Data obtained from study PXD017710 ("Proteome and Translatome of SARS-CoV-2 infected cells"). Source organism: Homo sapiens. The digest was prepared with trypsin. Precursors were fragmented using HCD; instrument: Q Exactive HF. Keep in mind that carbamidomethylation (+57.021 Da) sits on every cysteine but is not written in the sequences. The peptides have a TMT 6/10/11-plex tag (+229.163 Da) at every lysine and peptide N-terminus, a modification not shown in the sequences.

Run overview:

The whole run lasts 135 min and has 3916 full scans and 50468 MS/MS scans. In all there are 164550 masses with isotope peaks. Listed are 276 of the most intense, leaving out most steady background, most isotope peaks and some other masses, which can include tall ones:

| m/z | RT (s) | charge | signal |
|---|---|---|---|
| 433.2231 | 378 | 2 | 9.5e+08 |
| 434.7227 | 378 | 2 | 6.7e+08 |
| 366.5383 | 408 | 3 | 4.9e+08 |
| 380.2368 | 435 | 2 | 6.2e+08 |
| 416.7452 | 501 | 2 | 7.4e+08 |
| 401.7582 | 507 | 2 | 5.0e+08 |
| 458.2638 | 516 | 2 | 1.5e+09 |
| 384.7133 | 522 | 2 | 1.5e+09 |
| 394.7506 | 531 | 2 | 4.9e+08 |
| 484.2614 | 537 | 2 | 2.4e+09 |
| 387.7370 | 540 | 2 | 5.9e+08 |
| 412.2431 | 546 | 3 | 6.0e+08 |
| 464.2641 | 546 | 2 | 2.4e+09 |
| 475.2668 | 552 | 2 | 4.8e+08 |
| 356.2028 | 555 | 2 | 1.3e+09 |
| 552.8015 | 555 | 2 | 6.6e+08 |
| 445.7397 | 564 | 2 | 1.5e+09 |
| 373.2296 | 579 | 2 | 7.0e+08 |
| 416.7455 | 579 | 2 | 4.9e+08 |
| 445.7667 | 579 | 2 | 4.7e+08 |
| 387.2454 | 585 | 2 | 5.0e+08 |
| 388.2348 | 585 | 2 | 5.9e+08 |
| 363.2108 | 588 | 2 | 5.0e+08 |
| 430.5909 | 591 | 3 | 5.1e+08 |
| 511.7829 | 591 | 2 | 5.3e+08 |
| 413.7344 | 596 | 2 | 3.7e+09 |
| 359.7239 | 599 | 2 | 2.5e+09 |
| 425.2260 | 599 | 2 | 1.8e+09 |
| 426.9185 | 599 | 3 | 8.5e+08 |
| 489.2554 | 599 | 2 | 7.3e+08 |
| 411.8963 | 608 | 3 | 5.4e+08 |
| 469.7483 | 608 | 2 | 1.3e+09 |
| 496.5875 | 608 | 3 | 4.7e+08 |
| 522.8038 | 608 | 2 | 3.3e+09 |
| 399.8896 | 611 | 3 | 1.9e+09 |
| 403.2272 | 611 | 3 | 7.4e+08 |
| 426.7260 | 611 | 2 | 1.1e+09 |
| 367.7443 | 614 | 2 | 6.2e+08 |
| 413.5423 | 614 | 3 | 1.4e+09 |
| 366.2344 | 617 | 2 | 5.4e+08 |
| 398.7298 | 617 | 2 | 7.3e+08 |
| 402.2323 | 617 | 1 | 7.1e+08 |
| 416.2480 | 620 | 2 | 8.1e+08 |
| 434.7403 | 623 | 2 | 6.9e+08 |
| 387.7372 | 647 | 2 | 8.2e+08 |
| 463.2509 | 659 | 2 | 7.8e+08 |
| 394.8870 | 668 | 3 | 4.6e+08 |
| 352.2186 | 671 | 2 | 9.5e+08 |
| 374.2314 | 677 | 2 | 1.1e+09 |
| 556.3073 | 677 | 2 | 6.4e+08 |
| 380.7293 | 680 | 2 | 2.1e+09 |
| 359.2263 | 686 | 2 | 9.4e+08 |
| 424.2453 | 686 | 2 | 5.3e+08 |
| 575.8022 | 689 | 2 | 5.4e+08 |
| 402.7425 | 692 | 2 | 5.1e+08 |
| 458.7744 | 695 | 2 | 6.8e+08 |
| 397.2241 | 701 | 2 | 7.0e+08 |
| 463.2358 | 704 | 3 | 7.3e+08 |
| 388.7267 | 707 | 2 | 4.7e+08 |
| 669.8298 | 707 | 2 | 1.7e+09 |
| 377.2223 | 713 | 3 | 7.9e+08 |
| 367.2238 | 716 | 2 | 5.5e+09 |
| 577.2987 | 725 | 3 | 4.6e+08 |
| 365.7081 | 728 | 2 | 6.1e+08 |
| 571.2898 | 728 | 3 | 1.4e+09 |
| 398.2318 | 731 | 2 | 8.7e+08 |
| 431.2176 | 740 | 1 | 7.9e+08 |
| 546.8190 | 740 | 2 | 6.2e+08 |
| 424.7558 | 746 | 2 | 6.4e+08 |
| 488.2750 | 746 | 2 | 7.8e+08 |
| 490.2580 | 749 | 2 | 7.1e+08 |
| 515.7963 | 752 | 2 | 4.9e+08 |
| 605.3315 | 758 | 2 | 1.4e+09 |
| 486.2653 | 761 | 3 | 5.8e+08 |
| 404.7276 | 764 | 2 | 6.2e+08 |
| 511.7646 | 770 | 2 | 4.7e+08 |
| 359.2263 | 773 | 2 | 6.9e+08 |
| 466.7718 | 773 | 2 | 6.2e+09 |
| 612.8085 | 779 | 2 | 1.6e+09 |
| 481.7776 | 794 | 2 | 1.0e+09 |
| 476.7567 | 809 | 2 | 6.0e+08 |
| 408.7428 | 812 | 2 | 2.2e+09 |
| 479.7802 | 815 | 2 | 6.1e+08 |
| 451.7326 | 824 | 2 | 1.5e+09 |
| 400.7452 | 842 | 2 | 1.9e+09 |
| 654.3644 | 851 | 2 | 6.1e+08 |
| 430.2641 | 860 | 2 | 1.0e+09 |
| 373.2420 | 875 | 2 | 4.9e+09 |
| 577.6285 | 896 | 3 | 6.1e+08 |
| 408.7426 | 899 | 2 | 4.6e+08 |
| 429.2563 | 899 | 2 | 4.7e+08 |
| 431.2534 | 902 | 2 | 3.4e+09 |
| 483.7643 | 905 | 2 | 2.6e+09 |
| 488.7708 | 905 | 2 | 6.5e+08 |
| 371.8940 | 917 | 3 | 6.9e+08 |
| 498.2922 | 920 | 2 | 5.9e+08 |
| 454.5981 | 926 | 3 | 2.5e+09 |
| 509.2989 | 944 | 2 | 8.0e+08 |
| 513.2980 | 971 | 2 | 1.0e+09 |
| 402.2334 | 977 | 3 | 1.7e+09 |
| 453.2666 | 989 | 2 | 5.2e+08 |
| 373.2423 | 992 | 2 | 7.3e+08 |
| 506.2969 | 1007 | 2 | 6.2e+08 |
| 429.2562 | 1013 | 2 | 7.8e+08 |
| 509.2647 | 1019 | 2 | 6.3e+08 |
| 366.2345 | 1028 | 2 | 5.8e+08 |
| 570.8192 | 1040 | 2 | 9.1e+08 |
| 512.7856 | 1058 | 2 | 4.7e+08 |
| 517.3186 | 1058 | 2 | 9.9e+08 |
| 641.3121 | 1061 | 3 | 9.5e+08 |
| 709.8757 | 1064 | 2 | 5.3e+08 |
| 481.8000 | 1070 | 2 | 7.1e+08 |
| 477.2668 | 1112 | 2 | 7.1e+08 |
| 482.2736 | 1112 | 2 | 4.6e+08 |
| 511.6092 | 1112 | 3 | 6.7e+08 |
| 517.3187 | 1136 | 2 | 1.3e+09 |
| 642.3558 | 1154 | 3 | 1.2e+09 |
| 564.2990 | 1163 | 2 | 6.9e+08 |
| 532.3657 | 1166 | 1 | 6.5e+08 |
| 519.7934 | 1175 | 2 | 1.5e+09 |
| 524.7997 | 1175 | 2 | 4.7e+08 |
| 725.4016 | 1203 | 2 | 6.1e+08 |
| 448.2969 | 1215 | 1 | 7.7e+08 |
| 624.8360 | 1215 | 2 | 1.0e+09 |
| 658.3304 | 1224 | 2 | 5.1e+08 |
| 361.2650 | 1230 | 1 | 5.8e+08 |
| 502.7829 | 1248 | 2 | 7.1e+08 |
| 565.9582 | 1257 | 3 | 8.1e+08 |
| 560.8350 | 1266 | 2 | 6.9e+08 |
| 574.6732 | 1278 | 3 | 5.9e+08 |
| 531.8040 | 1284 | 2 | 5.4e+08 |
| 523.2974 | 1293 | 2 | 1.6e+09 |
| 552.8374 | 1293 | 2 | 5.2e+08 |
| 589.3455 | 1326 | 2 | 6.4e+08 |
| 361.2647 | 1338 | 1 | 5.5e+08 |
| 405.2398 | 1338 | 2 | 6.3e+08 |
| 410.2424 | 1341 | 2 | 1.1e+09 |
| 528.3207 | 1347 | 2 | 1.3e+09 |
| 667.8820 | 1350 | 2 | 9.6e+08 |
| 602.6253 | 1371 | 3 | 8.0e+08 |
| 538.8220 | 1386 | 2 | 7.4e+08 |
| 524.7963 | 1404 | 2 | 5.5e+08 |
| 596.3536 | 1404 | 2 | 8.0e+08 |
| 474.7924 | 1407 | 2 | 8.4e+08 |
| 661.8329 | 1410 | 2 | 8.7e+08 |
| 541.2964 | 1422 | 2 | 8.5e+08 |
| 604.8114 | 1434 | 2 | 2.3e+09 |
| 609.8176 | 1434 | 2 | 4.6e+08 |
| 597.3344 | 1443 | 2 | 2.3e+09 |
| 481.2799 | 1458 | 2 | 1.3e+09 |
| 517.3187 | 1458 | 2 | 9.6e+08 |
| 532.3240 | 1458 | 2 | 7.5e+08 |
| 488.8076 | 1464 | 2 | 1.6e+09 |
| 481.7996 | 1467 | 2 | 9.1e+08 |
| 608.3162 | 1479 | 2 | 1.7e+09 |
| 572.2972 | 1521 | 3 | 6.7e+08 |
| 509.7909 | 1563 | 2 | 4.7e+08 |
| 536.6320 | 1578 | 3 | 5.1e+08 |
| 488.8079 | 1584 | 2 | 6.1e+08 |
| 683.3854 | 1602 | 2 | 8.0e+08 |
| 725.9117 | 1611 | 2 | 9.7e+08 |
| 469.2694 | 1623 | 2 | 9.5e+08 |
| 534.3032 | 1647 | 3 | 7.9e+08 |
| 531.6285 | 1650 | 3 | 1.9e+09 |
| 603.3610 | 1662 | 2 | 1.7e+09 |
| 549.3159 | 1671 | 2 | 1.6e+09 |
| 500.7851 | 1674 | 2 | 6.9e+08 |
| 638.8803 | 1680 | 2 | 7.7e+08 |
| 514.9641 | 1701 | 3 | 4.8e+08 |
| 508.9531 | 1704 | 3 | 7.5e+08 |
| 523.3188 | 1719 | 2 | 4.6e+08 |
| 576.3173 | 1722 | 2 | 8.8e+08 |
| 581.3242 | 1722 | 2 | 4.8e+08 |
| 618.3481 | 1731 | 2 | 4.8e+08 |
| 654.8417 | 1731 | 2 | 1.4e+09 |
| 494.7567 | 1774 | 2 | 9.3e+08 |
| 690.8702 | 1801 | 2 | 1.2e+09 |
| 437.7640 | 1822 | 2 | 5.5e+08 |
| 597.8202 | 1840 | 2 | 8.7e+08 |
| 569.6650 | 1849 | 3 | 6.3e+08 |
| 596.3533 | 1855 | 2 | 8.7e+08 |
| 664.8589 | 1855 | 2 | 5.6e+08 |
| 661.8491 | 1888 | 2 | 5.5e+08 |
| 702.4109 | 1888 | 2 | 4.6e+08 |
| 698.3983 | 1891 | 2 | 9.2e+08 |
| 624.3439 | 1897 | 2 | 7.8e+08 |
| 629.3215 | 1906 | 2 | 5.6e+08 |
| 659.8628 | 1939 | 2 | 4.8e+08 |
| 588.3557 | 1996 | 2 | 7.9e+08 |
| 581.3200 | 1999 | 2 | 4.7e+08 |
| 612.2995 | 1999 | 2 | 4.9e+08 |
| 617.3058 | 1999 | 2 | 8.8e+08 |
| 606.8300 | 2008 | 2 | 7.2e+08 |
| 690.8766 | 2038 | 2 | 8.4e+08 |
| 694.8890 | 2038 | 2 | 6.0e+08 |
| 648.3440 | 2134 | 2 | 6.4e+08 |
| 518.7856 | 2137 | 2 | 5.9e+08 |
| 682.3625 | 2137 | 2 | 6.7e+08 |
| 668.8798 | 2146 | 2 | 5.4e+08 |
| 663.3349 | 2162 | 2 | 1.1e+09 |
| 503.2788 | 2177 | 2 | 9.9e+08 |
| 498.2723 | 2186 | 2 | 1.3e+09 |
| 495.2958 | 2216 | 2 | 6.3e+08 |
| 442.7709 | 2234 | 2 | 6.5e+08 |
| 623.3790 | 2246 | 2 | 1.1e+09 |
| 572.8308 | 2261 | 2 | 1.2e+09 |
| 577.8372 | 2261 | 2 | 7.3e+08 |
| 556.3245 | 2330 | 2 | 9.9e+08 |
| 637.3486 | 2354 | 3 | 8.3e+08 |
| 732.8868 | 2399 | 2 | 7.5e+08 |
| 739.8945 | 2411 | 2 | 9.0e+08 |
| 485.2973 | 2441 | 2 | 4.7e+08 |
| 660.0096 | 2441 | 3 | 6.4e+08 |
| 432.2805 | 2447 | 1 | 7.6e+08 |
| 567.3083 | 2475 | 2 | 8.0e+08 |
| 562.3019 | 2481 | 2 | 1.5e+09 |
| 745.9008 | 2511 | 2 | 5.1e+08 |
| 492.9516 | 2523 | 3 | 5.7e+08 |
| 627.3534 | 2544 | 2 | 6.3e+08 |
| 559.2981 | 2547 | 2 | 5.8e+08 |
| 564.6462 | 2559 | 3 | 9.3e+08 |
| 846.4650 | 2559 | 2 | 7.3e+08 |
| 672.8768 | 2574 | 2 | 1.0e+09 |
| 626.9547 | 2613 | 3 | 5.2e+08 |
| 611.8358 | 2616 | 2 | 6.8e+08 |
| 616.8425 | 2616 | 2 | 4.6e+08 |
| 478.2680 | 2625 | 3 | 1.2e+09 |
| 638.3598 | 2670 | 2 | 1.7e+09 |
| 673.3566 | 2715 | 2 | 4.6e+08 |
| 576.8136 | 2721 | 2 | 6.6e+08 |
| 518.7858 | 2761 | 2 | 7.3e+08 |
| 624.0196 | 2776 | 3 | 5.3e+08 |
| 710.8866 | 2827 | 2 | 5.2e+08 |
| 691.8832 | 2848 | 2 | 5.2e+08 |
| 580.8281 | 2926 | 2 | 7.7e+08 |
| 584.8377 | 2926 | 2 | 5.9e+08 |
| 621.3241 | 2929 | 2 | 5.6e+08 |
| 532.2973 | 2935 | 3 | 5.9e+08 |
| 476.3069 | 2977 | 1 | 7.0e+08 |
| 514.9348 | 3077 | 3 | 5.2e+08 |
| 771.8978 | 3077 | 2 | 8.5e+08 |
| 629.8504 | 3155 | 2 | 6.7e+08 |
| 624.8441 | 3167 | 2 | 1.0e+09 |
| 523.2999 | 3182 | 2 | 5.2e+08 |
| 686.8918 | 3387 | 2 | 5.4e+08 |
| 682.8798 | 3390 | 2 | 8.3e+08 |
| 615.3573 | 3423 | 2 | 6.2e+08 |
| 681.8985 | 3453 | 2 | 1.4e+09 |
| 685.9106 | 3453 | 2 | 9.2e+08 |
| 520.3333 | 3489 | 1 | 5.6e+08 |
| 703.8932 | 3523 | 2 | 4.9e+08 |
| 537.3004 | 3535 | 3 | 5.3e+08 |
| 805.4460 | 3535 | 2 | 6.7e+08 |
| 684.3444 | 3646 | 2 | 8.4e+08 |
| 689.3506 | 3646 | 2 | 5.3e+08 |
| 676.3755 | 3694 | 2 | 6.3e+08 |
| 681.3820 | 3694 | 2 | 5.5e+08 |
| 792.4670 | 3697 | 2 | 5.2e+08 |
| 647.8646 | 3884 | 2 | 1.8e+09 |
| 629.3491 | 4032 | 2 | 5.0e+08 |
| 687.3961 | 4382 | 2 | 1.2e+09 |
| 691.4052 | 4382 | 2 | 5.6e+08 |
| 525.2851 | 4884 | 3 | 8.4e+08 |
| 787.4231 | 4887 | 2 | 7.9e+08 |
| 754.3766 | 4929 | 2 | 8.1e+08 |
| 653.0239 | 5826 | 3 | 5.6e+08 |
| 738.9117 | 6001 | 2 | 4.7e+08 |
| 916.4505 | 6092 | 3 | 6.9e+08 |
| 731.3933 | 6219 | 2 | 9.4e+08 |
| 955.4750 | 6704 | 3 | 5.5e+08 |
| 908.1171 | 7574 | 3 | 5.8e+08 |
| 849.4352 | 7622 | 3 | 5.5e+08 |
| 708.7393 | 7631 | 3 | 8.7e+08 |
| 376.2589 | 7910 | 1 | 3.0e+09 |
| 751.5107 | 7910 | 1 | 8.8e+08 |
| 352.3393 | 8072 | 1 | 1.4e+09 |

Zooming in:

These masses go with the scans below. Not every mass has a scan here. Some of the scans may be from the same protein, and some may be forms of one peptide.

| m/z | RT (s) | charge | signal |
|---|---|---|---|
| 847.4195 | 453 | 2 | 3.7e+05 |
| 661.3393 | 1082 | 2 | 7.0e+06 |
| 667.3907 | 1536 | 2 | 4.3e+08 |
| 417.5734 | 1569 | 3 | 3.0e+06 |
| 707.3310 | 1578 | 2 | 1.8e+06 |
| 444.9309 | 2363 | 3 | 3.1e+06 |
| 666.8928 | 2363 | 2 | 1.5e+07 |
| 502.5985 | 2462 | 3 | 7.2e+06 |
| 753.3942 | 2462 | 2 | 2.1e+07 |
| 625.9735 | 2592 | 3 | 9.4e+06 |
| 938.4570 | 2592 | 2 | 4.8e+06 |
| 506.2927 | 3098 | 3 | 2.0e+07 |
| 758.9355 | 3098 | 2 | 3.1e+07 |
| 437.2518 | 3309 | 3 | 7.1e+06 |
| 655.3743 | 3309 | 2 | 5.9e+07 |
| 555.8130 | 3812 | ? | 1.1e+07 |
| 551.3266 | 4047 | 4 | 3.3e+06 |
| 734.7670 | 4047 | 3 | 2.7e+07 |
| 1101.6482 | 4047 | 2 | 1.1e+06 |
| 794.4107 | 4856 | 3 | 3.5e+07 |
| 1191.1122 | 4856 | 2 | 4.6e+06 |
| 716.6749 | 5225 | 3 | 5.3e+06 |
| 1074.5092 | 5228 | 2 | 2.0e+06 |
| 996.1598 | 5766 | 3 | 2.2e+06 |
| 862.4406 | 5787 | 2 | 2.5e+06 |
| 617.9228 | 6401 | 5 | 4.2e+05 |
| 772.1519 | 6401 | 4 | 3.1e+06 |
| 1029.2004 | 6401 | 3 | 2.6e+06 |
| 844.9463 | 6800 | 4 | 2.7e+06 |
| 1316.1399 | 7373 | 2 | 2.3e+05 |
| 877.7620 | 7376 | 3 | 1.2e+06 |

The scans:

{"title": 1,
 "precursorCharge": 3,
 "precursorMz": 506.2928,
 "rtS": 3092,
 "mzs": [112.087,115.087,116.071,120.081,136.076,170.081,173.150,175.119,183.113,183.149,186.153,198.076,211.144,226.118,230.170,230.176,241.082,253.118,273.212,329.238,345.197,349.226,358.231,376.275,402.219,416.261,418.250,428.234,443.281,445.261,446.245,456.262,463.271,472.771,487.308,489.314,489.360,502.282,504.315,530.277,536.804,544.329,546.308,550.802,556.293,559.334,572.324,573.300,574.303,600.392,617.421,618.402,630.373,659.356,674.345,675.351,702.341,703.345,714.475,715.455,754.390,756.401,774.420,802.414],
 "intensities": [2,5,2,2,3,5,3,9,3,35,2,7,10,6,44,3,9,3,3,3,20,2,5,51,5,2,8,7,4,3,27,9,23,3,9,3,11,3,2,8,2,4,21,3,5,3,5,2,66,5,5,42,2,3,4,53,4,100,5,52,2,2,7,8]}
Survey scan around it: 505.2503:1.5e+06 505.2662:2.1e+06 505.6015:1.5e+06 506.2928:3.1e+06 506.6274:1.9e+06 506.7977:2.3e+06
Matched peaks:
183.149 int. PL-CO
211.144 int. PL
230.170 intact tag
345.197 b1+
349.226 y4-H2O++
358.231 y4++
376.275 y1+
418.250 a2+
428.234 b2-H2O+
446.245 b2+
487.308 y2-H2O+
546.308 a3+
556.293 b3-H2O+
574.303 b3+
600.392 y3-H2O+
618.402 y3+
675.351 a4+
703.345 b4+
715.455 y4+
774.420 a5+
802.414 b5+
Suggested sequence: DTQEVPLEK (very high)

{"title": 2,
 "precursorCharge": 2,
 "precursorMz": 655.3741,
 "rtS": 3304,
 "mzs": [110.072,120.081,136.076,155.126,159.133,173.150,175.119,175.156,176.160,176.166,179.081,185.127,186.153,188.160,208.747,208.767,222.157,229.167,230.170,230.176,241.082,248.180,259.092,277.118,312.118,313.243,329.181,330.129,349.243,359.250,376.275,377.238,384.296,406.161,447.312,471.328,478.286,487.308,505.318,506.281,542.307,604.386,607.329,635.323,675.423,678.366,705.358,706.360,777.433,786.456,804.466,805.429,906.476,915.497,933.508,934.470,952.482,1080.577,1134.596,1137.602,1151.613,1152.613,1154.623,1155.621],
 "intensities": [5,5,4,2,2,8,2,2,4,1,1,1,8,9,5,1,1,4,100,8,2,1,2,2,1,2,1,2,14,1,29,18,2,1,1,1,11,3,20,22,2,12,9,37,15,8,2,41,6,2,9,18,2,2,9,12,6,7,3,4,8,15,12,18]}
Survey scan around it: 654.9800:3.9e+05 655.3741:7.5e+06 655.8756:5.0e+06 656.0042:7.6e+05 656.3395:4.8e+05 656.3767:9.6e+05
Matched peaks:
120.081 imm. F
230.170 intact tag
241.082 int. EE-H2O
259.092 int. EE
312.118 int. EEA-H2O
330.129 int. EEA
349.243 a1+
359.250 y1-NH3+
376.275 y1+
377.238 b1+
478.286 a2+
487.308 y2-H2O+
505.318 y2+
506.281 b2+
604.386 y3+
607.329 a3+
635.323 b3+
675.423 y4+
678.366 a4+
706.360 b4+
777.433 a5+
786.456 y5-H2O+
804.466 y5+
805.429 b5+
906.476 a6+
915.497 y6-H2O+
933.508 y6+
934.470 b6+
Suggested sequence: FEEAVEK (very high)

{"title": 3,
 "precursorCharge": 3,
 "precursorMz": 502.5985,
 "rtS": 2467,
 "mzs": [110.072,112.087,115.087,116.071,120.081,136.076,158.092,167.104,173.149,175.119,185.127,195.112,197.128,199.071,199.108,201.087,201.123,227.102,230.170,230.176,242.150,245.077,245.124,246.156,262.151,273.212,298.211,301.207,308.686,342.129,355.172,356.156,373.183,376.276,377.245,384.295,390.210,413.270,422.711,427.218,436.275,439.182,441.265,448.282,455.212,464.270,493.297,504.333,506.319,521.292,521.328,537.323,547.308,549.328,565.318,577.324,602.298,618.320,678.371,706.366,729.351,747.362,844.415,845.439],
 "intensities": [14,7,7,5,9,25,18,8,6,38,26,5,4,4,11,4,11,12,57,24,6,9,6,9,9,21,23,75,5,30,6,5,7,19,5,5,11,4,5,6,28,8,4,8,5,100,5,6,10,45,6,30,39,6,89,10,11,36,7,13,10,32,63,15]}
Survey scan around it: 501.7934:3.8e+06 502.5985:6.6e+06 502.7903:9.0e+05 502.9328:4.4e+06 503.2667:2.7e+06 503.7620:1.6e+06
Matched peaks:
112.087 imm. R-NH3
136.076 imm. Y
158.092 y1-NH3+
175.119 y1+
195.112 int. PP
199.108 int. TP
227.102 int. PE
230.170 intact tag
242.150 int. LQ
245.077 int. ED
245.124 y2-NH3+
262.151 y2+
273.212 a1+
301.207 b1+
342.129 int. PED
373.183 y3-NH3+
390.210 y3+
422.711 y7++
436.275 a2+
439.182 int. PPED
455.212 int. PEDL
464.270 b2+
537.323 a3+
547.308 b3-H2O+
565.318 b3+
618.320 y5+
729.351 y6-H2O+
747.362 y6+
844.415 y7+
Suggested sequence: AYTPPEDLQSR (very high)

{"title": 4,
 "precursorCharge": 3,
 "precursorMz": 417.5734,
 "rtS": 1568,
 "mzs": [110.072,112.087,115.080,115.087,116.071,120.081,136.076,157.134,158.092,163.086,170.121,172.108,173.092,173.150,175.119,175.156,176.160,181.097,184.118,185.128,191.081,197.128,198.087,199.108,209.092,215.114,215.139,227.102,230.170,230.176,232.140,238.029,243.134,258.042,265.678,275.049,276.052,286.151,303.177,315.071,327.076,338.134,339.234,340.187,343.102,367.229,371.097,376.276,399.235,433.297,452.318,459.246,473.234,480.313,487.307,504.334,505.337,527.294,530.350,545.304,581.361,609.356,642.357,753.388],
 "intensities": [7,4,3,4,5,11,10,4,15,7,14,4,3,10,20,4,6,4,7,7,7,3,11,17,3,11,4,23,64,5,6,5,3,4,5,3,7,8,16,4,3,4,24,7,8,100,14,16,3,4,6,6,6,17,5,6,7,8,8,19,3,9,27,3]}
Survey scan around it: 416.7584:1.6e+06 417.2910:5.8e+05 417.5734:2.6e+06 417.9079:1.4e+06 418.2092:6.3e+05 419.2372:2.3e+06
Matched peaks:
110.072 imm. H
112.087 imm. R-NH3
157.134 int. LA-CO
158.092 y1-NH3+
175.119 y1+
184.118 b1++
185.128 int. LA
199.108 int. EP-CO
209.092 int. EP-H2O
215.114 y2-NH3+
215.139 int. IE-CO
227.102 int. EP
230.170 intact tag
232.140 y2+
243.134 int. IE
286.151 y3-NH3+
303.177 y3+
339.234 a1+
340.187 int. IEP
367.229 b1+
399.235 y4-NH3+
452.318 a2+
480.313 b2+
527.294 y5-H2O+
545.304 y5+
581.361 a3+
609.356 b3+
642.357 y6+
753.388 y7-H2O+
Suggested sequence: HIEPELAGR (very high)

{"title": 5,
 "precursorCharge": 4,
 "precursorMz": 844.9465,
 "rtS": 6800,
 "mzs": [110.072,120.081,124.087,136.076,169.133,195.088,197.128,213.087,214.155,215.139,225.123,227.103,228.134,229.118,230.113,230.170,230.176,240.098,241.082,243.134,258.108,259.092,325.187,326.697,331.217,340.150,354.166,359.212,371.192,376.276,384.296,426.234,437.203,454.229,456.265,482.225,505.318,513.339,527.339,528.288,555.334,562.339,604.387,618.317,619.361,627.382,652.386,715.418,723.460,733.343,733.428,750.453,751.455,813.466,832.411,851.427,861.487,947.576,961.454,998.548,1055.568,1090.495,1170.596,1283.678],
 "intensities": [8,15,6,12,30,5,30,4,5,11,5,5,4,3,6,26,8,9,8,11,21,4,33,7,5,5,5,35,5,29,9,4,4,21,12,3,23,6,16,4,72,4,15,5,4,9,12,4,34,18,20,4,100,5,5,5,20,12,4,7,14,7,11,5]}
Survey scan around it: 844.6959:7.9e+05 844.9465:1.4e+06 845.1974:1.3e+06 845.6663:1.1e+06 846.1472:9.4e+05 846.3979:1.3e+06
Matched peaks:
110.072 imm. H
169.133 int. PV-CO
195.088 int. GH
197.128 int. PV
215.139 int. EI-CO
225.123 int. EI-H2O
228.134 int. VQ
229.118 int. ID
230.113 int. QE-CO
230.170 intact tag
240.098 int. QE-H2O
243.134 int. EI
258.108 int. QE
325.187 int. PVQ
331.217 a1+
359.212 b1+
371.192 int. QEI
376.276 y1+
454.229 int. PVQE
456.265 b2+
505.318 y2+
527.339 a3+
528.288 y7++
555.334 b3+
604.387 y3+
652.386 b4+
715.418 y4-H2O+
723.460 a5+
733.428 y4+
751.455 b5+
851.427 y13++
861.487 y5+
947.576 b7+
998.548 y6+
1055.568 y7+
1170.596 y8+
1283.678 y9+
Suggested sequence: EPVPVPVQEIEIDSTTELDGHQEVEK isolated at M+1 (very high)

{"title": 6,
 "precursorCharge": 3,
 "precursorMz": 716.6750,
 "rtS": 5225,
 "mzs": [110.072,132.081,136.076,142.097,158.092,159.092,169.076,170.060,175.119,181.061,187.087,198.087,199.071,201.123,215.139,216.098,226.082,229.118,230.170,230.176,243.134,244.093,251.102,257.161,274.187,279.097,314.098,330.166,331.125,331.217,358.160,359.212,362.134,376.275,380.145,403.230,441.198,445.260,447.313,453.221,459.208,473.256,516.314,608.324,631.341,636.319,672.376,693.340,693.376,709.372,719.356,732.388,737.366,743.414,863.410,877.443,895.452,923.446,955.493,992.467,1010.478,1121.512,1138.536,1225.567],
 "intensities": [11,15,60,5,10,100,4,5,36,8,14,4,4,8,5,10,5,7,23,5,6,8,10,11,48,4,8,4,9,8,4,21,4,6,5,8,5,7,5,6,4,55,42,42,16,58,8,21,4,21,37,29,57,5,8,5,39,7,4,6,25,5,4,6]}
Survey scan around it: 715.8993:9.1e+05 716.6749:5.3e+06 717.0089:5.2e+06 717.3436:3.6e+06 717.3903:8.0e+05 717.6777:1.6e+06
Matched peaks:
136.076 imm. Y
158.092 y1-NH3+
159.092 imm. W
175.119 y1+
198.087 int. SQ-H2O
201.123 int. DL-CO
215.139 int. LE-CO
216.098 int. SQ
229.118 int. DL
230.170 intact tag
243.134 int. LE
244.093 int. QD
251.102 int. DY-CO
257.161 y2-NH3+
274.187 y2+
279.097 int. DY
330.166 int. TDL
331.125 int. SQD
331.217 a1+
358.160 int. DLE
359.212 b1+
362.134 int. DYT-H2O
380.145 int. DYT
403.230 y3+
445.260 a2+
459.208 int. TDLE
473.256 b2+
516.314 y4+
608.324 a3+
631.341 y5+
636.319 b3+
709.372 a4+
719.356 b4-H2O+
732.388 y6+
737.366 b4+
877.443 y7-H2O+
895.452 y7+
923.446 b5+
992.467 b6-H2O+
1010.478 b6+
1121.512 b7-NH3+
1138.536 b7+
1225.567 y10+
Suggested sequence: ENYTWSQDYTDLEVR (very high)

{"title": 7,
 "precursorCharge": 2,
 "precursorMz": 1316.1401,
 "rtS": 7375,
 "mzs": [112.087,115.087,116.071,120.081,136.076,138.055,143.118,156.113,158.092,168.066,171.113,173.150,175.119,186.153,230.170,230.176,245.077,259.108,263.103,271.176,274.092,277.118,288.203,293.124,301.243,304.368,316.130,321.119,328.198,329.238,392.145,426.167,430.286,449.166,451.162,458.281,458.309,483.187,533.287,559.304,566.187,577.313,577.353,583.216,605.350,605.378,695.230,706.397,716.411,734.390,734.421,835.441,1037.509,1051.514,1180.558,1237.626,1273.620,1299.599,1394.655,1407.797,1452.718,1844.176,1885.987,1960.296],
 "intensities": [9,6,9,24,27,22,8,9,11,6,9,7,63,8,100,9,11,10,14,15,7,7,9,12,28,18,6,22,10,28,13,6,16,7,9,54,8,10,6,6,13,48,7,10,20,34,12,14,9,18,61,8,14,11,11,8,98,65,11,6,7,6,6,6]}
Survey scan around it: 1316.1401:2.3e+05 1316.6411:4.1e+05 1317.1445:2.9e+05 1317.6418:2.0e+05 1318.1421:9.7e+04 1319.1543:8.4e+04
Matched peaks:
112.087 imm. R-NH3
120.081 imm. F
158.092 y1-NH3+
175.119 y1+
230.170 intact tag
271.176 y2-NH3+
288.203 y2+
301.243 a1+
328.198 y3-NH3+
329.238 b1+
430.286 a2+
458.281 b2+
559.304 y5-H2O+
577.313 y5+
577.353 a3+
605.350 b3+
706.397 a4+
734.390 b4+
835.441 b5+
1037.509 y9+
1051.514 b7+
1180.558 b8+
1237.626 y11+
1394.655 b10+
Suggested sequence: VEFETSEEVDVTPTFDTMGLR (very high)

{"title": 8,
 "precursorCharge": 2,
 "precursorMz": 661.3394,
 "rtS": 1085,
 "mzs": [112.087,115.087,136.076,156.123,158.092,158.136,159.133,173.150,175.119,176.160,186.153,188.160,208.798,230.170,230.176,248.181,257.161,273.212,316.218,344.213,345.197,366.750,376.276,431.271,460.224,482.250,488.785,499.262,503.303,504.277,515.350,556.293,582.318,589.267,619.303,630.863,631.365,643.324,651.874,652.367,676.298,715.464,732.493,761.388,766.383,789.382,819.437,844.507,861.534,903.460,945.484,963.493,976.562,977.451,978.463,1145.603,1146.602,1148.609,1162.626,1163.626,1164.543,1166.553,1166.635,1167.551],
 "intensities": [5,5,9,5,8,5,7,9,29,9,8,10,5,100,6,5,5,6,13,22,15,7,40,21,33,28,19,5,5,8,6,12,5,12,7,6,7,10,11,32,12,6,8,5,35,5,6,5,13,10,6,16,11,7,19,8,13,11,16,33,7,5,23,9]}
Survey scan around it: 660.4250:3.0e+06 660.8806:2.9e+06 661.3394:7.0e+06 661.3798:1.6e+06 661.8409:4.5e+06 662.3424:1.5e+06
Matched peaks:
112.087 imm. R-NH3
136.076 imm. Y
158.092 y1-NH3+
175.119 y1+
230.170 intact tag
257.161 y2-NH3+
316.218 a1+
344.213 b1+
499.262 y5-NH3+
556.293 b3+
643.324 b4+
766.383 y7+
977.451 b7+
978.463 y9+
Suggested sequence: NPDSYNGAVR (very high)
Probably mixed in: DDESLRK/2 at m/z 660.88, with y1+ 376.276, b2+ 460.224, b3+ 589.267, b4+ 676.298, y4+ 732.493, b5+ 789.382, y5+ 861.534, b6+ 945.484, y6+ 976.562

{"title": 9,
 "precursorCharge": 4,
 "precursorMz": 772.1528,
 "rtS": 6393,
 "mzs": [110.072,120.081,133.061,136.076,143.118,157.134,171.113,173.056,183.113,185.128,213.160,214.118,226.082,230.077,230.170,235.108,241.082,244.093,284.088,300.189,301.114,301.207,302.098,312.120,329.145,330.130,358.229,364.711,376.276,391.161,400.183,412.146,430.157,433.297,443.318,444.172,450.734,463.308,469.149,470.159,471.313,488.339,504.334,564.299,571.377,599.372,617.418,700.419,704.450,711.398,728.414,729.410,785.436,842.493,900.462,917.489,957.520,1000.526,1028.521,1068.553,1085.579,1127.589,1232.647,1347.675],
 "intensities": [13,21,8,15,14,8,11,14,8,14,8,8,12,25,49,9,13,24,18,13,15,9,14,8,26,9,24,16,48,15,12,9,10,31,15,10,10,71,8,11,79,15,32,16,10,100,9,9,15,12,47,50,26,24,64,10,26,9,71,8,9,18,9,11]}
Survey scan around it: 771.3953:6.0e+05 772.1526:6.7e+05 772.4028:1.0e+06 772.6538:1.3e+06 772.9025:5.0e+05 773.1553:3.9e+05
Matched peaks:
110.072 imm. H
120.081 imm. F
143.118 int. GL-CO
157.134 int. LA-CO
171.113 int. GL
173.056 int. GD
185.128 int. LA
213.160 int. VL
214.118 int. VN
230.077 int. ND
230.170 intact tag
244.093 int. DQ
284.088 int. EGD-H2O
301.114 int. GDQ
301.207 b1+
302.098 int. EGD
329.145 int. VND
330.130 int. DVD
358.229 b2+
376.276 y1+
391.161 int. DFQ
400.183 int. GDQV
430.157 int. QEGD
443.318 a3+
444.172 int. NDVD
463.308 y2+
471.313 b3+
571.377 a4+
599.372 b4+
700.419 a5+
711.398 y4-H2O+
728.414 b5+
729.410 y4+
785.436 b6+
842.493 y5+
900.462 b7+
957.520 y6+
1000.526 a8+
1028.521 b8+
1068.553 y7-NH3+
1085.579 y7+
1127.589 b9+
1232.647 y8+
1347.675 y9+
Suggested sequence: AGLQEGDQVLAVNDVDFQDIEHSK (very high)

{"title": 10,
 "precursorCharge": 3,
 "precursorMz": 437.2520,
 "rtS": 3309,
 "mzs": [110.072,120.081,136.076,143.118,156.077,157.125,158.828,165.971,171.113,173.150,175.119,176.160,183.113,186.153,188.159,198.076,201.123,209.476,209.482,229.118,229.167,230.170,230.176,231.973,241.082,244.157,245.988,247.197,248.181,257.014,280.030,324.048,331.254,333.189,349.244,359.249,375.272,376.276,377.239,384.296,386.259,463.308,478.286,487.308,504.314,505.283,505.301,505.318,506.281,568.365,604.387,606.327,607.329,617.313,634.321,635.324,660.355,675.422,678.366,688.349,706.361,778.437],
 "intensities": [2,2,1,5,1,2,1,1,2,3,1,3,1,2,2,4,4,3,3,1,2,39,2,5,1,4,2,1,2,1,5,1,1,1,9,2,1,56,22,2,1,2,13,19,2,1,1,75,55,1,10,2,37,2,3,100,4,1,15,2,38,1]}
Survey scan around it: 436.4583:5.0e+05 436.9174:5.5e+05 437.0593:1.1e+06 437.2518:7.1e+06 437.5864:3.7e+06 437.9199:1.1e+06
The same neutral mass as scan 2, at another charge and at about the same time. Recurring here: that scan's b1+, b2+, b3+, b4+, y1+, y2+, y3+ and y4+.
Matched peaks:
120.081 imm. F
143.118 int. AV-CO
171.113 int. AV
201.123 int. VE-CO
229.118 int. VE
230.170 intact tag
244.157 y2-H2O++
349.244 a1+
359.249 y1-NH3+
376.276 y1+
377.239 b1+
478.286 a2+
487.308 y2-H2O+
505.318 y2+
506.281 b2+
604.387 y3+
607.329 a3+
617.313 b3-H2O+
635.324 b3+
675.422 y4+
678.366 a4+
688.349 b4-H2O+
706.361 b4+
Suggested sequence: FEEAVEK (very high)

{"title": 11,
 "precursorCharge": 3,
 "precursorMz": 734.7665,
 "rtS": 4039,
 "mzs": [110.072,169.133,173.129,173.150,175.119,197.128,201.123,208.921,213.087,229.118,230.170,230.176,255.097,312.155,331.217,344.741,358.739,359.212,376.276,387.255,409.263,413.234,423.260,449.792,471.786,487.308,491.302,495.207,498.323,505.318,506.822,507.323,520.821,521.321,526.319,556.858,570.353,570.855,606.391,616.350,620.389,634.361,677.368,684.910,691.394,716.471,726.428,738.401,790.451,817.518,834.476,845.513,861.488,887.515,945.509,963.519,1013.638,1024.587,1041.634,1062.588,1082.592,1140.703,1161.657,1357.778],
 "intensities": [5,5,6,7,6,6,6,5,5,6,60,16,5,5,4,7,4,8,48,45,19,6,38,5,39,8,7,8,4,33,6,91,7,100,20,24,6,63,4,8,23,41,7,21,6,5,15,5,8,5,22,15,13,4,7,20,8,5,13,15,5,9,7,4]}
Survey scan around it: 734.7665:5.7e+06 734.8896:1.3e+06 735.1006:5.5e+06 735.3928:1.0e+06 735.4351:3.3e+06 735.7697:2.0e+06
Matched peaks:
169.133 int. PV-CO
173.129 int. TV-CO
197.128 int. PV
201.123 int. TV
229.118 int. VE
230.170 intact tag
331.217 a1+
358.739 b2++
359.212 b1+
376.276 y1+
423.260 b3++
471.786 b4++
487.308 y2-H2O+
505.318 y2+
521.321 b5++
570.855 b6++
616.350 y3-H2O+
620.389 b7++
634.361 y3+
684.910 b8++
716.471 b2+
726.428 b9-H2O++
817.518 a3+
834.476 y5+
845.513 b3+
945.509 y6-H2O+
963.519 y6+
1013.638 a5+
1041.634 b5+
1062.588 y7+
1140.703 b6+
1161.657 y8+
1357.778 y10+
Suggested sequence: EKEPVVVETVEEK (very high)

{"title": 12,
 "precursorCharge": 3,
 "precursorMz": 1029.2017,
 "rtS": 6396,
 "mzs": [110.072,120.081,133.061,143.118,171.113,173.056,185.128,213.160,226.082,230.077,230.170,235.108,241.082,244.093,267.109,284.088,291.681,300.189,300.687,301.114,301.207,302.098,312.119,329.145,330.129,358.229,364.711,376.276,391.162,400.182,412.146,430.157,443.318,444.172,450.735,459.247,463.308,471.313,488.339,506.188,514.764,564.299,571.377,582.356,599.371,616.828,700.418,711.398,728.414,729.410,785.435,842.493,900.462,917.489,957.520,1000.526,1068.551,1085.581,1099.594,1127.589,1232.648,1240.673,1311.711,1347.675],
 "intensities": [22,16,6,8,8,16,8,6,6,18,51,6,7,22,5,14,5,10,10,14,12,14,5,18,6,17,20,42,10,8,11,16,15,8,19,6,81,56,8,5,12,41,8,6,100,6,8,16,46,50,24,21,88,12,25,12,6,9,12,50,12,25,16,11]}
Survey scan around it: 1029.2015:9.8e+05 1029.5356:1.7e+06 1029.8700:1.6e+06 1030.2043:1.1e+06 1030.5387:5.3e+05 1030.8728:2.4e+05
The same neutral mass as scan 9, in a different charge state and at about the same time. Shared peaks include scan 9's y1+, y2+, y4+, y5+, y6+, y7+, y8+ and y9+.
Matched peaks:
110.072 imm. H
120.081 imm. F
143.118 int. GL-CO
171.113 int. GL
173.056 int. GD
185.128 int. LA
213.160 int. VL
230.077 int. ND
230.170 intact tag
244.093 int. DQ
267.109 int. EH
284.088 int. EGD-H2O
291.681 y3-H2O++
300.687 y3++
301.114 int. GDQ
301.207 b1+
302.098 int. EGD
329.145 int. VND
330.129 int. DVD
358.229 b2+
376.276 y1+
391.162 int. DFQ
400.182 int. GDQV
430.157 int. QEGD
443.318 a3+
444.172 int. NDVD
463.308 y2+
471.313 b3+
506.188 int. DFQD
571.377 a4+
582.356 y3-H2O+
599.371 b4+
616.828 y8++
700.418 a5+
711.398 y4-H2O+
728.414 b5+
729.410 y4+
785.435 b6+
842.493 y5+
900.462 b7+
957.520 y6+
1068.551 y7-NH3+
1085.581 y7+
1099.594 a9+
1127.589 b9+
1232.648 y8+
1240.673 b10+
1311.711 b11+
1347.675 y9+
Suggested sequence: AGLQEGDQVLAVNDVDFQDIEHSK (very high)

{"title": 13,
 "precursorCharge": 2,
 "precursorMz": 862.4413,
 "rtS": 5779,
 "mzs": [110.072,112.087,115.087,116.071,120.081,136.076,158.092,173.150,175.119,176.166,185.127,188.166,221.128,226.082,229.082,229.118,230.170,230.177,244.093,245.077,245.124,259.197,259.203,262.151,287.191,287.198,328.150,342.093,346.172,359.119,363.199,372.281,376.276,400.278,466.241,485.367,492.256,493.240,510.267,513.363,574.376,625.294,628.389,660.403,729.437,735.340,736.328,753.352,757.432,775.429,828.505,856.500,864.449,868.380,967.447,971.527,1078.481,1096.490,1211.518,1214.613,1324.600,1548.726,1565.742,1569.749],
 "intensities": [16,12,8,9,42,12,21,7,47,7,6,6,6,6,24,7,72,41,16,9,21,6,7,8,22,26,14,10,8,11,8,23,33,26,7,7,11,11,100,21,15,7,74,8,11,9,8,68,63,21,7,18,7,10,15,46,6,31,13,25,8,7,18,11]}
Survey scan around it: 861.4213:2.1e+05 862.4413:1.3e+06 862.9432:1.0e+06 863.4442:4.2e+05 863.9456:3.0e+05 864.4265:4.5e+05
Matched peaks:
112.087 imm. R-NH3
158.092 y1-NH3+
175.119 y1+
230.170 intact tag
372.281 a2+
400.278 b2+
485.367 a3+
513.363 b3+
628.389 b4+
1078.481 y9-H2O+
1096.490 y9+
1211.518 y10+
1324.600 y11+
Suggested sequence: LGLDQTTLSDEM(+15.99)R (low)

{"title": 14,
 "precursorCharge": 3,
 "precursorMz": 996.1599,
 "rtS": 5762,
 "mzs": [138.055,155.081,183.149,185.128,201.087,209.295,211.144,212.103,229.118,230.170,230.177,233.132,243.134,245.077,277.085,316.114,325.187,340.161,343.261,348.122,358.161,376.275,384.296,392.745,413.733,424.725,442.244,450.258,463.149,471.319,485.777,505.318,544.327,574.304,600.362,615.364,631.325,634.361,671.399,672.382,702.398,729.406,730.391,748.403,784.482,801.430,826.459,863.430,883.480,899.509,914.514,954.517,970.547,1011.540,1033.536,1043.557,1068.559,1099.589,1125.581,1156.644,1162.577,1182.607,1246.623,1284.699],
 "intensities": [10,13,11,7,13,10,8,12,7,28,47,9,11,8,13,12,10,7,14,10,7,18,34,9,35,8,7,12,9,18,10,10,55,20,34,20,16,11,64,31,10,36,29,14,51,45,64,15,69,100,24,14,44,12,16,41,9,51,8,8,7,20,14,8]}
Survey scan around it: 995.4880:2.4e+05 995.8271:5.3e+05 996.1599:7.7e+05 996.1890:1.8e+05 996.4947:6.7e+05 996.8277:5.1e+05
Matched peaks: none
Suggested sequence: unidentified
Several fragments fit a peptide of similar m/z: TQDGVALEIQPLNSQEGIDNEEK/3 at m/z 995.86, with y1+ 376.275, y2+ 505.318, b3+ 574.304, b4+ 631.325, y3+ 634.361, b5+ 730.391, y4+ 748.403, b6+ 801.430, y5+ 863.430, b7+ 914.514, y7+ 1033.536, b8+ 1043.557, b9+ 1156.644, y8+ 1162.577, b10+ 1284.699

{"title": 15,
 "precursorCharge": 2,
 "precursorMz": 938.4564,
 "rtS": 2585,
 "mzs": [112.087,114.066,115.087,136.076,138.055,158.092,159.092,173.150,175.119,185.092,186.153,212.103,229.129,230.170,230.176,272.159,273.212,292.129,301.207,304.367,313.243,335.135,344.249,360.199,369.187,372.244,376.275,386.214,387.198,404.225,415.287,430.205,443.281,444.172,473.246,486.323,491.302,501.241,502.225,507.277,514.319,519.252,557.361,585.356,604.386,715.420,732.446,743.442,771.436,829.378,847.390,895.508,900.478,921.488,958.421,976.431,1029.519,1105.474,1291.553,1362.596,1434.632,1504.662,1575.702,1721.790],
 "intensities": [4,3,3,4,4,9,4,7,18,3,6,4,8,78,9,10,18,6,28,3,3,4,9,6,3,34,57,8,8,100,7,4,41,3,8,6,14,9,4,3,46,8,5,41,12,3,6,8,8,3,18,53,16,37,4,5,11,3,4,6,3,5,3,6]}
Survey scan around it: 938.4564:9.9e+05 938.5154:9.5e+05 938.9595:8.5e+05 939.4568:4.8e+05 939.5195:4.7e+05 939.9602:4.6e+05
Matched peaks:
112.087 imm. R-NH3
158.092 y1-NH3+
159.092 imm. W
175.119 y1+
185.092 int. PS
229.129 y2-NH3+
230.170 intact tag
273.212 a1+
301.207 b1+
344.249 a2+
372.244 b2+
386.214 y4-H2O+
387.198 y4-NH3+
404.225 y4+
415.287 a3+
443.281 b3+
444.172 int. PSSGN(+0.98)
486.323 a4+
501.241 y5-H2O+
502.225 y5-NH3+
514.319 b4+
519.252 y5+
557.361 a5+
585.356 b5+
743.442 a6+
771.436 b6+
829.378 y9-H2O+
847.390 y9+
900.478 b7+
958.421 y10-H2O+
976.431 y10+
1029.519 b8+
1105.474 y11+
1291.553 y12+
1362.596 y13+
1504.662 y15+
1575.702 y16+
Suggested sequence: AAAAAWEEPSSGN(+0.98)GTAR (very high)

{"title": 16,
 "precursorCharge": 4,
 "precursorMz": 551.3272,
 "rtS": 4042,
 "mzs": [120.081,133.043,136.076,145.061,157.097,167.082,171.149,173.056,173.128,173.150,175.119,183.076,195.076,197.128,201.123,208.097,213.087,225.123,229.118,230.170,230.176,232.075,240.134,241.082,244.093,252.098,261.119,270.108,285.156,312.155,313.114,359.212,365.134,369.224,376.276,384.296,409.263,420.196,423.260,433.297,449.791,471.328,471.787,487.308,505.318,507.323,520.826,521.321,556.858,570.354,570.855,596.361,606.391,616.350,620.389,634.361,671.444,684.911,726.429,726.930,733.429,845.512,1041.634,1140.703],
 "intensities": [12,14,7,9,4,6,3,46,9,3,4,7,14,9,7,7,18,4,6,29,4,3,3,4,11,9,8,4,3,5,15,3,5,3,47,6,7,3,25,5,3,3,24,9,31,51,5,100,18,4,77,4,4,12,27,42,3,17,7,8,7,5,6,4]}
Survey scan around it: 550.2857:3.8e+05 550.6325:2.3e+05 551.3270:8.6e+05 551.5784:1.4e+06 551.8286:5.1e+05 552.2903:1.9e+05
Same neutral mass as scan 11, at another charge and at about the same time. The peaks in common include scan 11's b5++, b6+, b6++, b7++, b8++, y1+, y2+ and y3+.
Matched peaks:
173.128 int. TV-CO
197.128 int. PV
201.123 int. TV
229.118 int. VE
230.170 intact tag
359.212 b1+
376.276 y1+
423.260 b3++
471.787 b4++
487.308 y2-H2O+
505.318 y2+
521.321 b5++
570.855 b6++
616.350 y3-H2O+
620.389 b7++
634.361 y3+
684.911 b8++
726.429 b9-H2O++
726.930 b9-H2O++ M+1
733.429 y4+
845.512 b3+
1041.634 b5+
1140.703 b6+
Suggested sequence: EKEPVVVETVEEK (very high)

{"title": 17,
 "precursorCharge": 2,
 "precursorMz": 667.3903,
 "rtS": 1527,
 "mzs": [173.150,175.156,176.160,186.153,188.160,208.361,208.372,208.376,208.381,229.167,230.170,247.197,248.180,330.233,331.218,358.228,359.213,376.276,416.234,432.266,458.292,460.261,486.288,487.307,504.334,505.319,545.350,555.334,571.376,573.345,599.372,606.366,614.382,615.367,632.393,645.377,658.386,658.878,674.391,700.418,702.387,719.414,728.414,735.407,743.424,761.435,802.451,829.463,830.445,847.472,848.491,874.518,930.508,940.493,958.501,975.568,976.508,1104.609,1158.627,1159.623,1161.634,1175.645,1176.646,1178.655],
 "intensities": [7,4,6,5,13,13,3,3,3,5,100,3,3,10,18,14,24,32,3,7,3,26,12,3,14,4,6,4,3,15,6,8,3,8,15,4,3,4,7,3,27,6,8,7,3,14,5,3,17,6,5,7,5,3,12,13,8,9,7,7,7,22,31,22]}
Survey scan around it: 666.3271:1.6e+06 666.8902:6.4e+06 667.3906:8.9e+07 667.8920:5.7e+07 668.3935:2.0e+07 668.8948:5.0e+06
Matched peaks:
230.170 intact tag
331.218 a1+
359.213 b1+
376.276 y1+
432.266 a2+
460.261 b2+
487.307 y2-NH3+
504.334 y2+
545.350 a3+
555.334 b3-H2O+
573.345 b3+
614.382 y3-H2O+
615.367 y3-NH3+
632.393 y3+
658.386 precursor-H2O++
658.878 precursor-NH3++
674.391 a4+
702.387 b4+
743.424 y4-H2O+
761.435 y4+
802.451 a5+
830.445 b5+
874.518 y5+
930.508 a6+
940.493 b6-H2O+
958.501 b6+
975.568 y6+
Suggested sequence: ETLEQQK (very high)

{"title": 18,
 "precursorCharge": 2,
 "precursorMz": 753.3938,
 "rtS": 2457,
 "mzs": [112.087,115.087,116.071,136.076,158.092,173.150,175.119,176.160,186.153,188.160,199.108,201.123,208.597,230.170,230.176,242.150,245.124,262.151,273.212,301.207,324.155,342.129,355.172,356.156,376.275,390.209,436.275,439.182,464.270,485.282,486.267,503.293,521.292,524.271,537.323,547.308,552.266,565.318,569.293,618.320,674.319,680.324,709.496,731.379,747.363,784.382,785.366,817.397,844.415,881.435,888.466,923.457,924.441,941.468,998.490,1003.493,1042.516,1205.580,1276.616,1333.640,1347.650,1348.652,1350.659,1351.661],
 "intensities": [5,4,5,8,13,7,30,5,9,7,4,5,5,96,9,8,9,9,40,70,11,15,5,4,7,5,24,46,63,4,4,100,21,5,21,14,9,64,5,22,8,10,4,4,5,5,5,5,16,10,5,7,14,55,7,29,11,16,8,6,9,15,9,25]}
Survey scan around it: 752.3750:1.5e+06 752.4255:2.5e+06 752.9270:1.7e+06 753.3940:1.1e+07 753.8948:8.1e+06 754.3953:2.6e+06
The same neutral mass as scan 3, in a different charge state and at about the same time. Recurring here: that scan's b2+, b3+, y1+, y2+, y3+, y5+, y6+ and y7+.
Matched peaks:
112.087 imm. R-NH3
136.076 imm. Y
158.092 y1-NH3+
175.119 y1+
199.108 int. TP
230.170 intact tag
242.150 int. LQ
245.124 y2-NH3+
262.151 y2+
273.212 a1+
301.207 b1+
324.155 int. PPE
342.129 int. PED
390.209 y3+
436.275 a2+
439.182 int. PPED
464.270 b2+
485.282 y4-H2O+
486.267 y4-NH3+
503.293 y4+
537.323 a3+
547.308 b3-H2O+
552.266 int. PPEDL
565.318 b3+
618.320 y5+
680.324 int. PPEDLQ
747.363 y6+
844.415 y7+
888.466 b6+
923.457 y8-H2O+
924.441 y8-NH3+
941.468 y8+
1003.493 b7+
1042.516 y9+
1205.580 y10+
Suggested sequence: AYTPPEDLQSR (very high)

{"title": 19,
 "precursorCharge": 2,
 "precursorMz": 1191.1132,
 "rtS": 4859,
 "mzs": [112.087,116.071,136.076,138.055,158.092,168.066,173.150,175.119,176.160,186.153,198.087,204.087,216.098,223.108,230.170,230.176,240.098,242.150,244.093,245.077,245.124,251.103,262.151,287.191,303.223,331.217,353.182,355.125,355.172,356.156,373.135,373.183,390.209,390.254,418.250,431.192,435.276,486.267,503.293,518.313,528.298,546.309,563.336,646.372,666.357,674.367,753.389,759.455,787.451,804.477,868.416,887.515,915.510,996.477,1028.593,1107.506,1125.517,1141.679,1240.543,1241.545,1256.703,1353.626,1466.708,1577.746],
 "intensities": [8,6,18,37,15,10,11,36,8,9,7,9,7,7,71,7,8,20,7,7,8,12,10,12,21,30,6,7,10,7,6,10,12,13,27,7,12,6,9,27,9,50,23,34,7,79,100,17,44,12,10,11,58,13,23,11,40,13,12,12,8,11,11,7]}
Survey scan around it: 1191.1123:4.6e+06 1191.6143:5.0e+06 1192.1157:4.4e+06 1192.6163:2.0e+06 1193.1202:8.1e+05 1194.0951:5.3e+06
Matched peaks:
112.087 imm. R-NH3
136.076 imm. Y
158.092 y1-NH3+
175.119 y1+
198.087 int. SQ-H2O
216.098 int. SQ
223.108 int. SY-CO
230.170 intact tag
242.150 int. QL
244.093 int. QD
245.077 int. DE
245.124 y2-NH3+
251.103 int. SY
262.151 y2+
303.223 a1+
331.217 b1+
355.125 int. DEQ-H2O
373.135 int. DEQ
373.183 y3-NH3+
390.209 y3+
390.254 a2+
418.250 b2+
486.267 y4-NH3+
503.293 y4+
518.313 a3+
528.298 b3-H2O+
546.309 b3+
646.372 a4+
666.357 y5+
674.367 b4+
753.389 y6+
759.455 a5+
787.451 b5+
868.416 y7+
887.515 a6+
915.510 b6+
996.477 y8+
1028.593 b7+
1107.506 y9-H2O+
1125.517 y9+
1141.679 b8+
1240.543 y10+
1241.545 y10+ M+1
1256.703 b9+
1353.626 y11+
1466.708 y12+
1577.746 y13-NH3+
Suggested sequence: TSQQLQLIDEQDSYIQSR (very high)

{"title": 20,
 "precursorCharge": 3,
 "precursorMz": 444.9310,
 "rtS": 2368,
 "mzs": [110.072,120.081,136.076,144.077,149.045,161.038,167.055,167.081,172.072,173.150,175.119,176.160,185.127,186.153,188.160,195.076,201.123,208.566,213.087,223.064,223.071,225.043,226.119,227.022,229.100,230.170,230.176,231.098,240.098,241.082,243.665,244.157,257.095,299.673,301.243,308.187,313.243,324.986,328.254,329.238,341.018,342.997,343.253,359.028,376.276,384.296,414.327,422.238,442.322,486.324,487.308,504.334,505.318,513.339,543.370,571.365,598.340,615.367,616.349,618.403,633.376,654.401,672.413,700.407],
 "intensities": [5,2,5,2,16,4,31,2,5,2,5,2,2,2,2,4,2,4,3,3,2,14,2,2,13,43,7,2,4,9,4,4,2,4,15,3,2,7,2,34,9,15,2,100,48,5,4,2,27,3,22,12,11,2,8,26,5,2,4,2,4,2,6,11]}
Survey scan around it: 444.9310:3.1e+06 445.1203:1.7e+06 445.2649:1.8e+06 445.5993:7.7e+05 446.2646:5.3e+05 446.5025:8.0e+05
Matched peaks:
230.170 intact tag
244.157 y2-NH3++
301.243 a1+
308.187 y3-H2O++
329.238 b1+
376.276 y1+
414.327 a2+
442.322 b2+
486.324 y2-H2O+
487.308 y2-NH3+
504.334 y2+
543.370 a3+
571.365 b3+
615.367 y3-H2O+
616.349 y3-NH3+
633.376 y3+
672.413 a4+
700.407 b4+
Suggested sequence: VLEEEQK (very high)

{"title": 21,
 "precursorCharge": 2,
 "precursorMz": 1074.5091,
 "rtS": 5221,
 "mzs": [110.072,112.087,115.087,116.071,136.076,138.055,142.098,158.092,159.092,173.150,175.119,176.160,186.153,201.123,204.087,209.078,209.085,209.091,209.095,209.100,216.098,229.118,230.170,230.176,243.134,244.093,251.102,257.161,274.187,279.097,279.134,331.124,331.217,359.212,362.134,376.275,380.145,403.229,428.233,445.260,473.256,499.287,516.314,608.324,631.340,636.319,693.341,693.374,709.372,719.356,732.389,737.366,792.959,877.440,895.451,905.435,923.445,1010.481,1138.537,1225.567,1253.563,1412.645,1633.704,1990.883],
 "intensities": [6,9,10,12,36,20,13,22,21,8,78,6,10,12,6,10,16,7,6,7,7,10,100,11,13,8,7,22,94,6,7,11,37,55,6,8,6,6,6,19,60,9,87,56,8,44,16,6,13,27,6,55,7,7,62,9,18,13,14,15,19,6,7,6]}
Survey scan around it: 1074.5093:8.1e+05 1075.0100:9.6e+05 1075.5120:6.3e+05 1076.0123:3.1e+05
The same neutral mass as scan 6, in a different charge state and at about the same time. The peaks in common include scan 6's y1+, y2+, y3+, y4+, y5+, y6+, y7+ and y10+.
Matched peaks:
112.087 imm. R-NH3
136.076 imm. Y
158.092 y1-NH3+
159.092 imm. W
175.119 y1+
201.123 int. DL-CO
216.098 int. SQ
229.118 int. DL
230.170 intact tag
243.134 int. LE
244.093 int. QD
251.102 int. DY-CO
257.161 y2-NH3+
274.187 y2+
279.097 int. DY
331.124 int. SQD
331.217 a1+
359.212 b1+
362.134 int. DYT-H2O
380.145 int. DYT
403.229 y3+
445.260 a2+
473.256 b2+
499.287 y4-NH3+
516.314 y4+
608.324 a3+
631.340 y5+
636.319 b3+
709.372 a4+
719.356 b4-H2O+
732.389 y6+
737.366 b4+
877.440 y7-H2O+
895.451 y7+
905.435 b5-H2O+
923.445 b5+
1010.481 b6+
1138.537 b7+
1225.567 y10+
1253.563 b8+
Suggested sequence: ENYTWSQDYTDLEVR (very high)

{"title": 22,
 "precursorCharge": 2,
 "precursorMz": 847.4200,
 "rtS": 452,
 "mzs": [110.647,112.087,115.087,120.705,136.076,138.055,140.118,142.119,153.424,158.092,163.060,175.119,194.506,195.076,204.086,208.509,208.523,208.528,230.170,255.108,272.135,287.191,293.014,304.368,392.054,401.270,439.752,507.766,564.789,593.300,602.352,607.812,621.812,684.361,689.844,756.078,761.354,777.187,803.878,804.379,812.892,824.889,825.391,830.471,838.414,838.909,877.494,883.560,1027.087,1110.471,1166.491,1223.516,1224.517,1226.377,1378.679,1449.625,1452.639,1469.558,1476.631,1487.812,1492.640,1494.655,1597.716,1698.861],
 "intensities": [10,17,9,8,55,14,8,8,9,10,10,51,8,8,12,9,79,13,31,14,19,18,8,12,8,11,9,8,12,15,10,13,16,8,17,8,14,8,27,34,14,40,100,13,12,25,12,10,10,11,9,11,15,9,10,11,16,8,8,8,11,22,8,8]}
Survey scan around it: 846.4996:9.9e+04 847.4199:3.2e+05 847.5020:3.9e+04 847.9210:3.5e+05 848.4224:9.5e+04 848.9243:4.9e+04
Matched peaks: none
Suggested sequence: none found

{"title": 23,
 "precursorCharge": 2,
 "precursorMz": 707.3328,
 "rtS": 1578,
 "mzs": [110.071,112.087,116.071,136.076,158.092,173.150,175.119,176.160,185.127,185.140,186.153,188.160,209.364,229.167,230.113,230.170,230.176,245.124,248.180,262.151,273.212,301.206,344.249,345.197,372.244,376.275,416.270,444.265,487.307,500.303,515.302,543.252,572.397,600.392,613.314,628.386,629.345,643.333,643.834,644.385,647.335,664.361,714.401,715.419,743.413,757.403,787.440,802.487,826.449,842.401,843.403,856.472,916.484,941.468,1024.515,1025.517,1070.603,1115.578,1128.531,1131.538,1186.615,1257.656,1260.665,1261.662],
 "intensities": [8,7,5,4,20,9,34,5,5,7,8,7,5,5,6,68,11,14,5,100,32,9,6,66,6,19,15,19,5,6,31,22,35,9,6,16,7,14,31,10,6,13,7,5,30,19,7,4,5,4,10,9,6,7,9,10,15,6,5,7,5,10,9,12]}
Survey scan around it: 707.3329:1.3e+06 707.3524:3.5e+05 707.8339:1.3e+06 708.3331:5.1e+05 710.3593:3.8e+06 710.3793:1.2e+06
Matched peaks:
112.087 imm. R-NH3
158.092 y1-NH3+
175.119 y1+
230.170 intact tag
245.124 y2-NH3+
262.151 y2+
345.197 b1+
416.270 a2+
444.265 b2+
487.307 a3+
515.302 b3+
600.392 a4+
628.386 b4+
715.419 a5+
743.413 b5+
826.449 b6-CH4SO+
Suggested sequence: DVAIDM(+15.99)M(+15.99)DSR (very high)

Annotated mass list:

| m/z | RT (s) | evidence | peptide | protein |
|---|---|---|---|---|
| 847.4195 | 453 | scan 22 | unassigned | - |
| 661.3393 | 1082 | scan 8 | NPDSYNGAVR | NUDCD3 |
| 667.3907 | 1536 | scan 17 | ETLEQQK | COPA |
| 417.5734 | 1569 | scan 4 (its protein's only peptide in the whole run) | HIEPELAGR | CCZ1 (rests on one peptide) |
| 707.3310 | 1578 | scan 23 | DVAIDM(+15.99)M(+15.99)DSR | STX5 |
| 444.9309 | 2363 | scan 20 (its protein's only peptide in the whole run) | VLEEEQK | COQ9 (rests on one peptide) |
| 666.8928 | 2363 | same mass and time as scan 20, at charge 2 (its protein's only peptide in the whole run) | VLEEEQK | COQ9 (rests on one peptide) |
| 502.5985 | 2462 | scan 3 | AYTPPEDLQSR | MRPL50 |
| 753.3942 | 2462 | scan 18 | AYTPPEDLQSR | MRPL50 |
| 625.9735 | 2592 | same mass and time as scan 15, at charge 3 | AAAAAWEEPSSGN(+0.98)GTAR | RCC2 |
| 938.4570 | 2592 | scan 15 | AAAAAWEEPSSGN(+0.98)GTAR | RCC2 |
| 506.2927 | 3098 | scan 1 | DTQEVPLEK | YTHDF1 (or a close relative) |
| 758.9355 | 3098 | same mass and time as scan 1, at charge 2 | DTQEVPLEK | YTHDF1 (or a close relative) |
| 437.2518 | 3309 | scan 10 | FEEAVEK | COPA |
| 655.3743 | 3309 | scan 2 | FEEAVEK | COPA |
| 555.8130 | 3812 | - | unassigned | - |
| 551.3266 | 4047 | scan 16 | EKEPVVVETVEEK | MRPL50 |
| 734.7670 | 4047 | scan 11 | EKEPVVVETVEEK | MRPL50 |
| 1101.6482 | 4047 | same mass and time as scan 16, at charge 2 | EKEPVVVETVEEK | MRPL50 |
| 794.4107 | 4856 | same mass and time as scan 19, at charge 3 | TSQQLQLIDEQDSYIQSR | STX5 |
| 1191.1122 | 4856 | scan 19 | TSQQLQLIDEQDSYIQSR | STX5 |
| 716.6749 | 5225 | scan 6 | ENYTWSQDYTDLEVR | NUDCD3 |
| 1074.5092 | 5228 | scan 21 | ENYTWSQDYTDLEVR | NUDCD3 |
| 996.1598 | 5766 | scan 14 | unassigned | - |
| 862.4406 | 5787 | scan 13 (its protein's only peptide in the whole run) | LGLDQTTLSDEM(+15.99)R (uncertain) | NLRP1, if the peptide is right (rests on one peptide) |
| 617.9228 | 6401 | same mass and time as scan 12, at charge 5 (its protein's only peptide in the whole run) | AGLQEGDQVLAVNDVDFQDIEHSK | PDZD11 (rests on one peptide) |
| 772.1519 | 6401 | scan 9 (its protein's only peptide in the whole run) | AGLQEGDQVLAVNDVDFQDIEHSK | PDZD11 (rests on one peptide) |
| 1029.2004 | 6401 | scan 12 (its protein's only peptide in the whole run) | AGLQEGDQVLAVNDVDFQDIEHSK | PDZD11 (rests on one peptide) |
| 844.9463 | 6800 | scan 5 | EPVPVPVQEIEIDSTTELDGHQEVEK isolated at M+1 | NUDCD3 |
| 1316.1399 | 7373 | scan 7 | VEFETSEEVDVTPTFDTMGLR | EIF4A3 |
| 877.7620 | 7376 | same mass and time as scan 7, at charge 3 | VEFETSEEVDVTPTFDTMGLR | EIF4A3 |

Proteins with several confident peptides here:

- Scans 2, 10 and 17: 2 peptides of Coatomer subunit alpha (COPA, P53621). These scans cover residues 1022-1028 and 1076-1082 of its 1224 residues.
- Scans 3, 11, 16 and 18: 2 peptides of Large ribosomal subunit protein mL50 (MRPL50, Q8N5N7). These scans cover residues 33-45 and 59-69 of its 158 residues.
- Scans 5, 6, 8 and 21: 3 peptides of NudC domain-containing protein 3 (NUDCD3, Q8IVD9). These scans cover residues 107-132 and 178-202 of its 361 residues.
- Scans 19 and 23: 2 peptides of Syntaxin-5 (STX5, Q13190). These scans cover residues 242-269 of its 355 residues.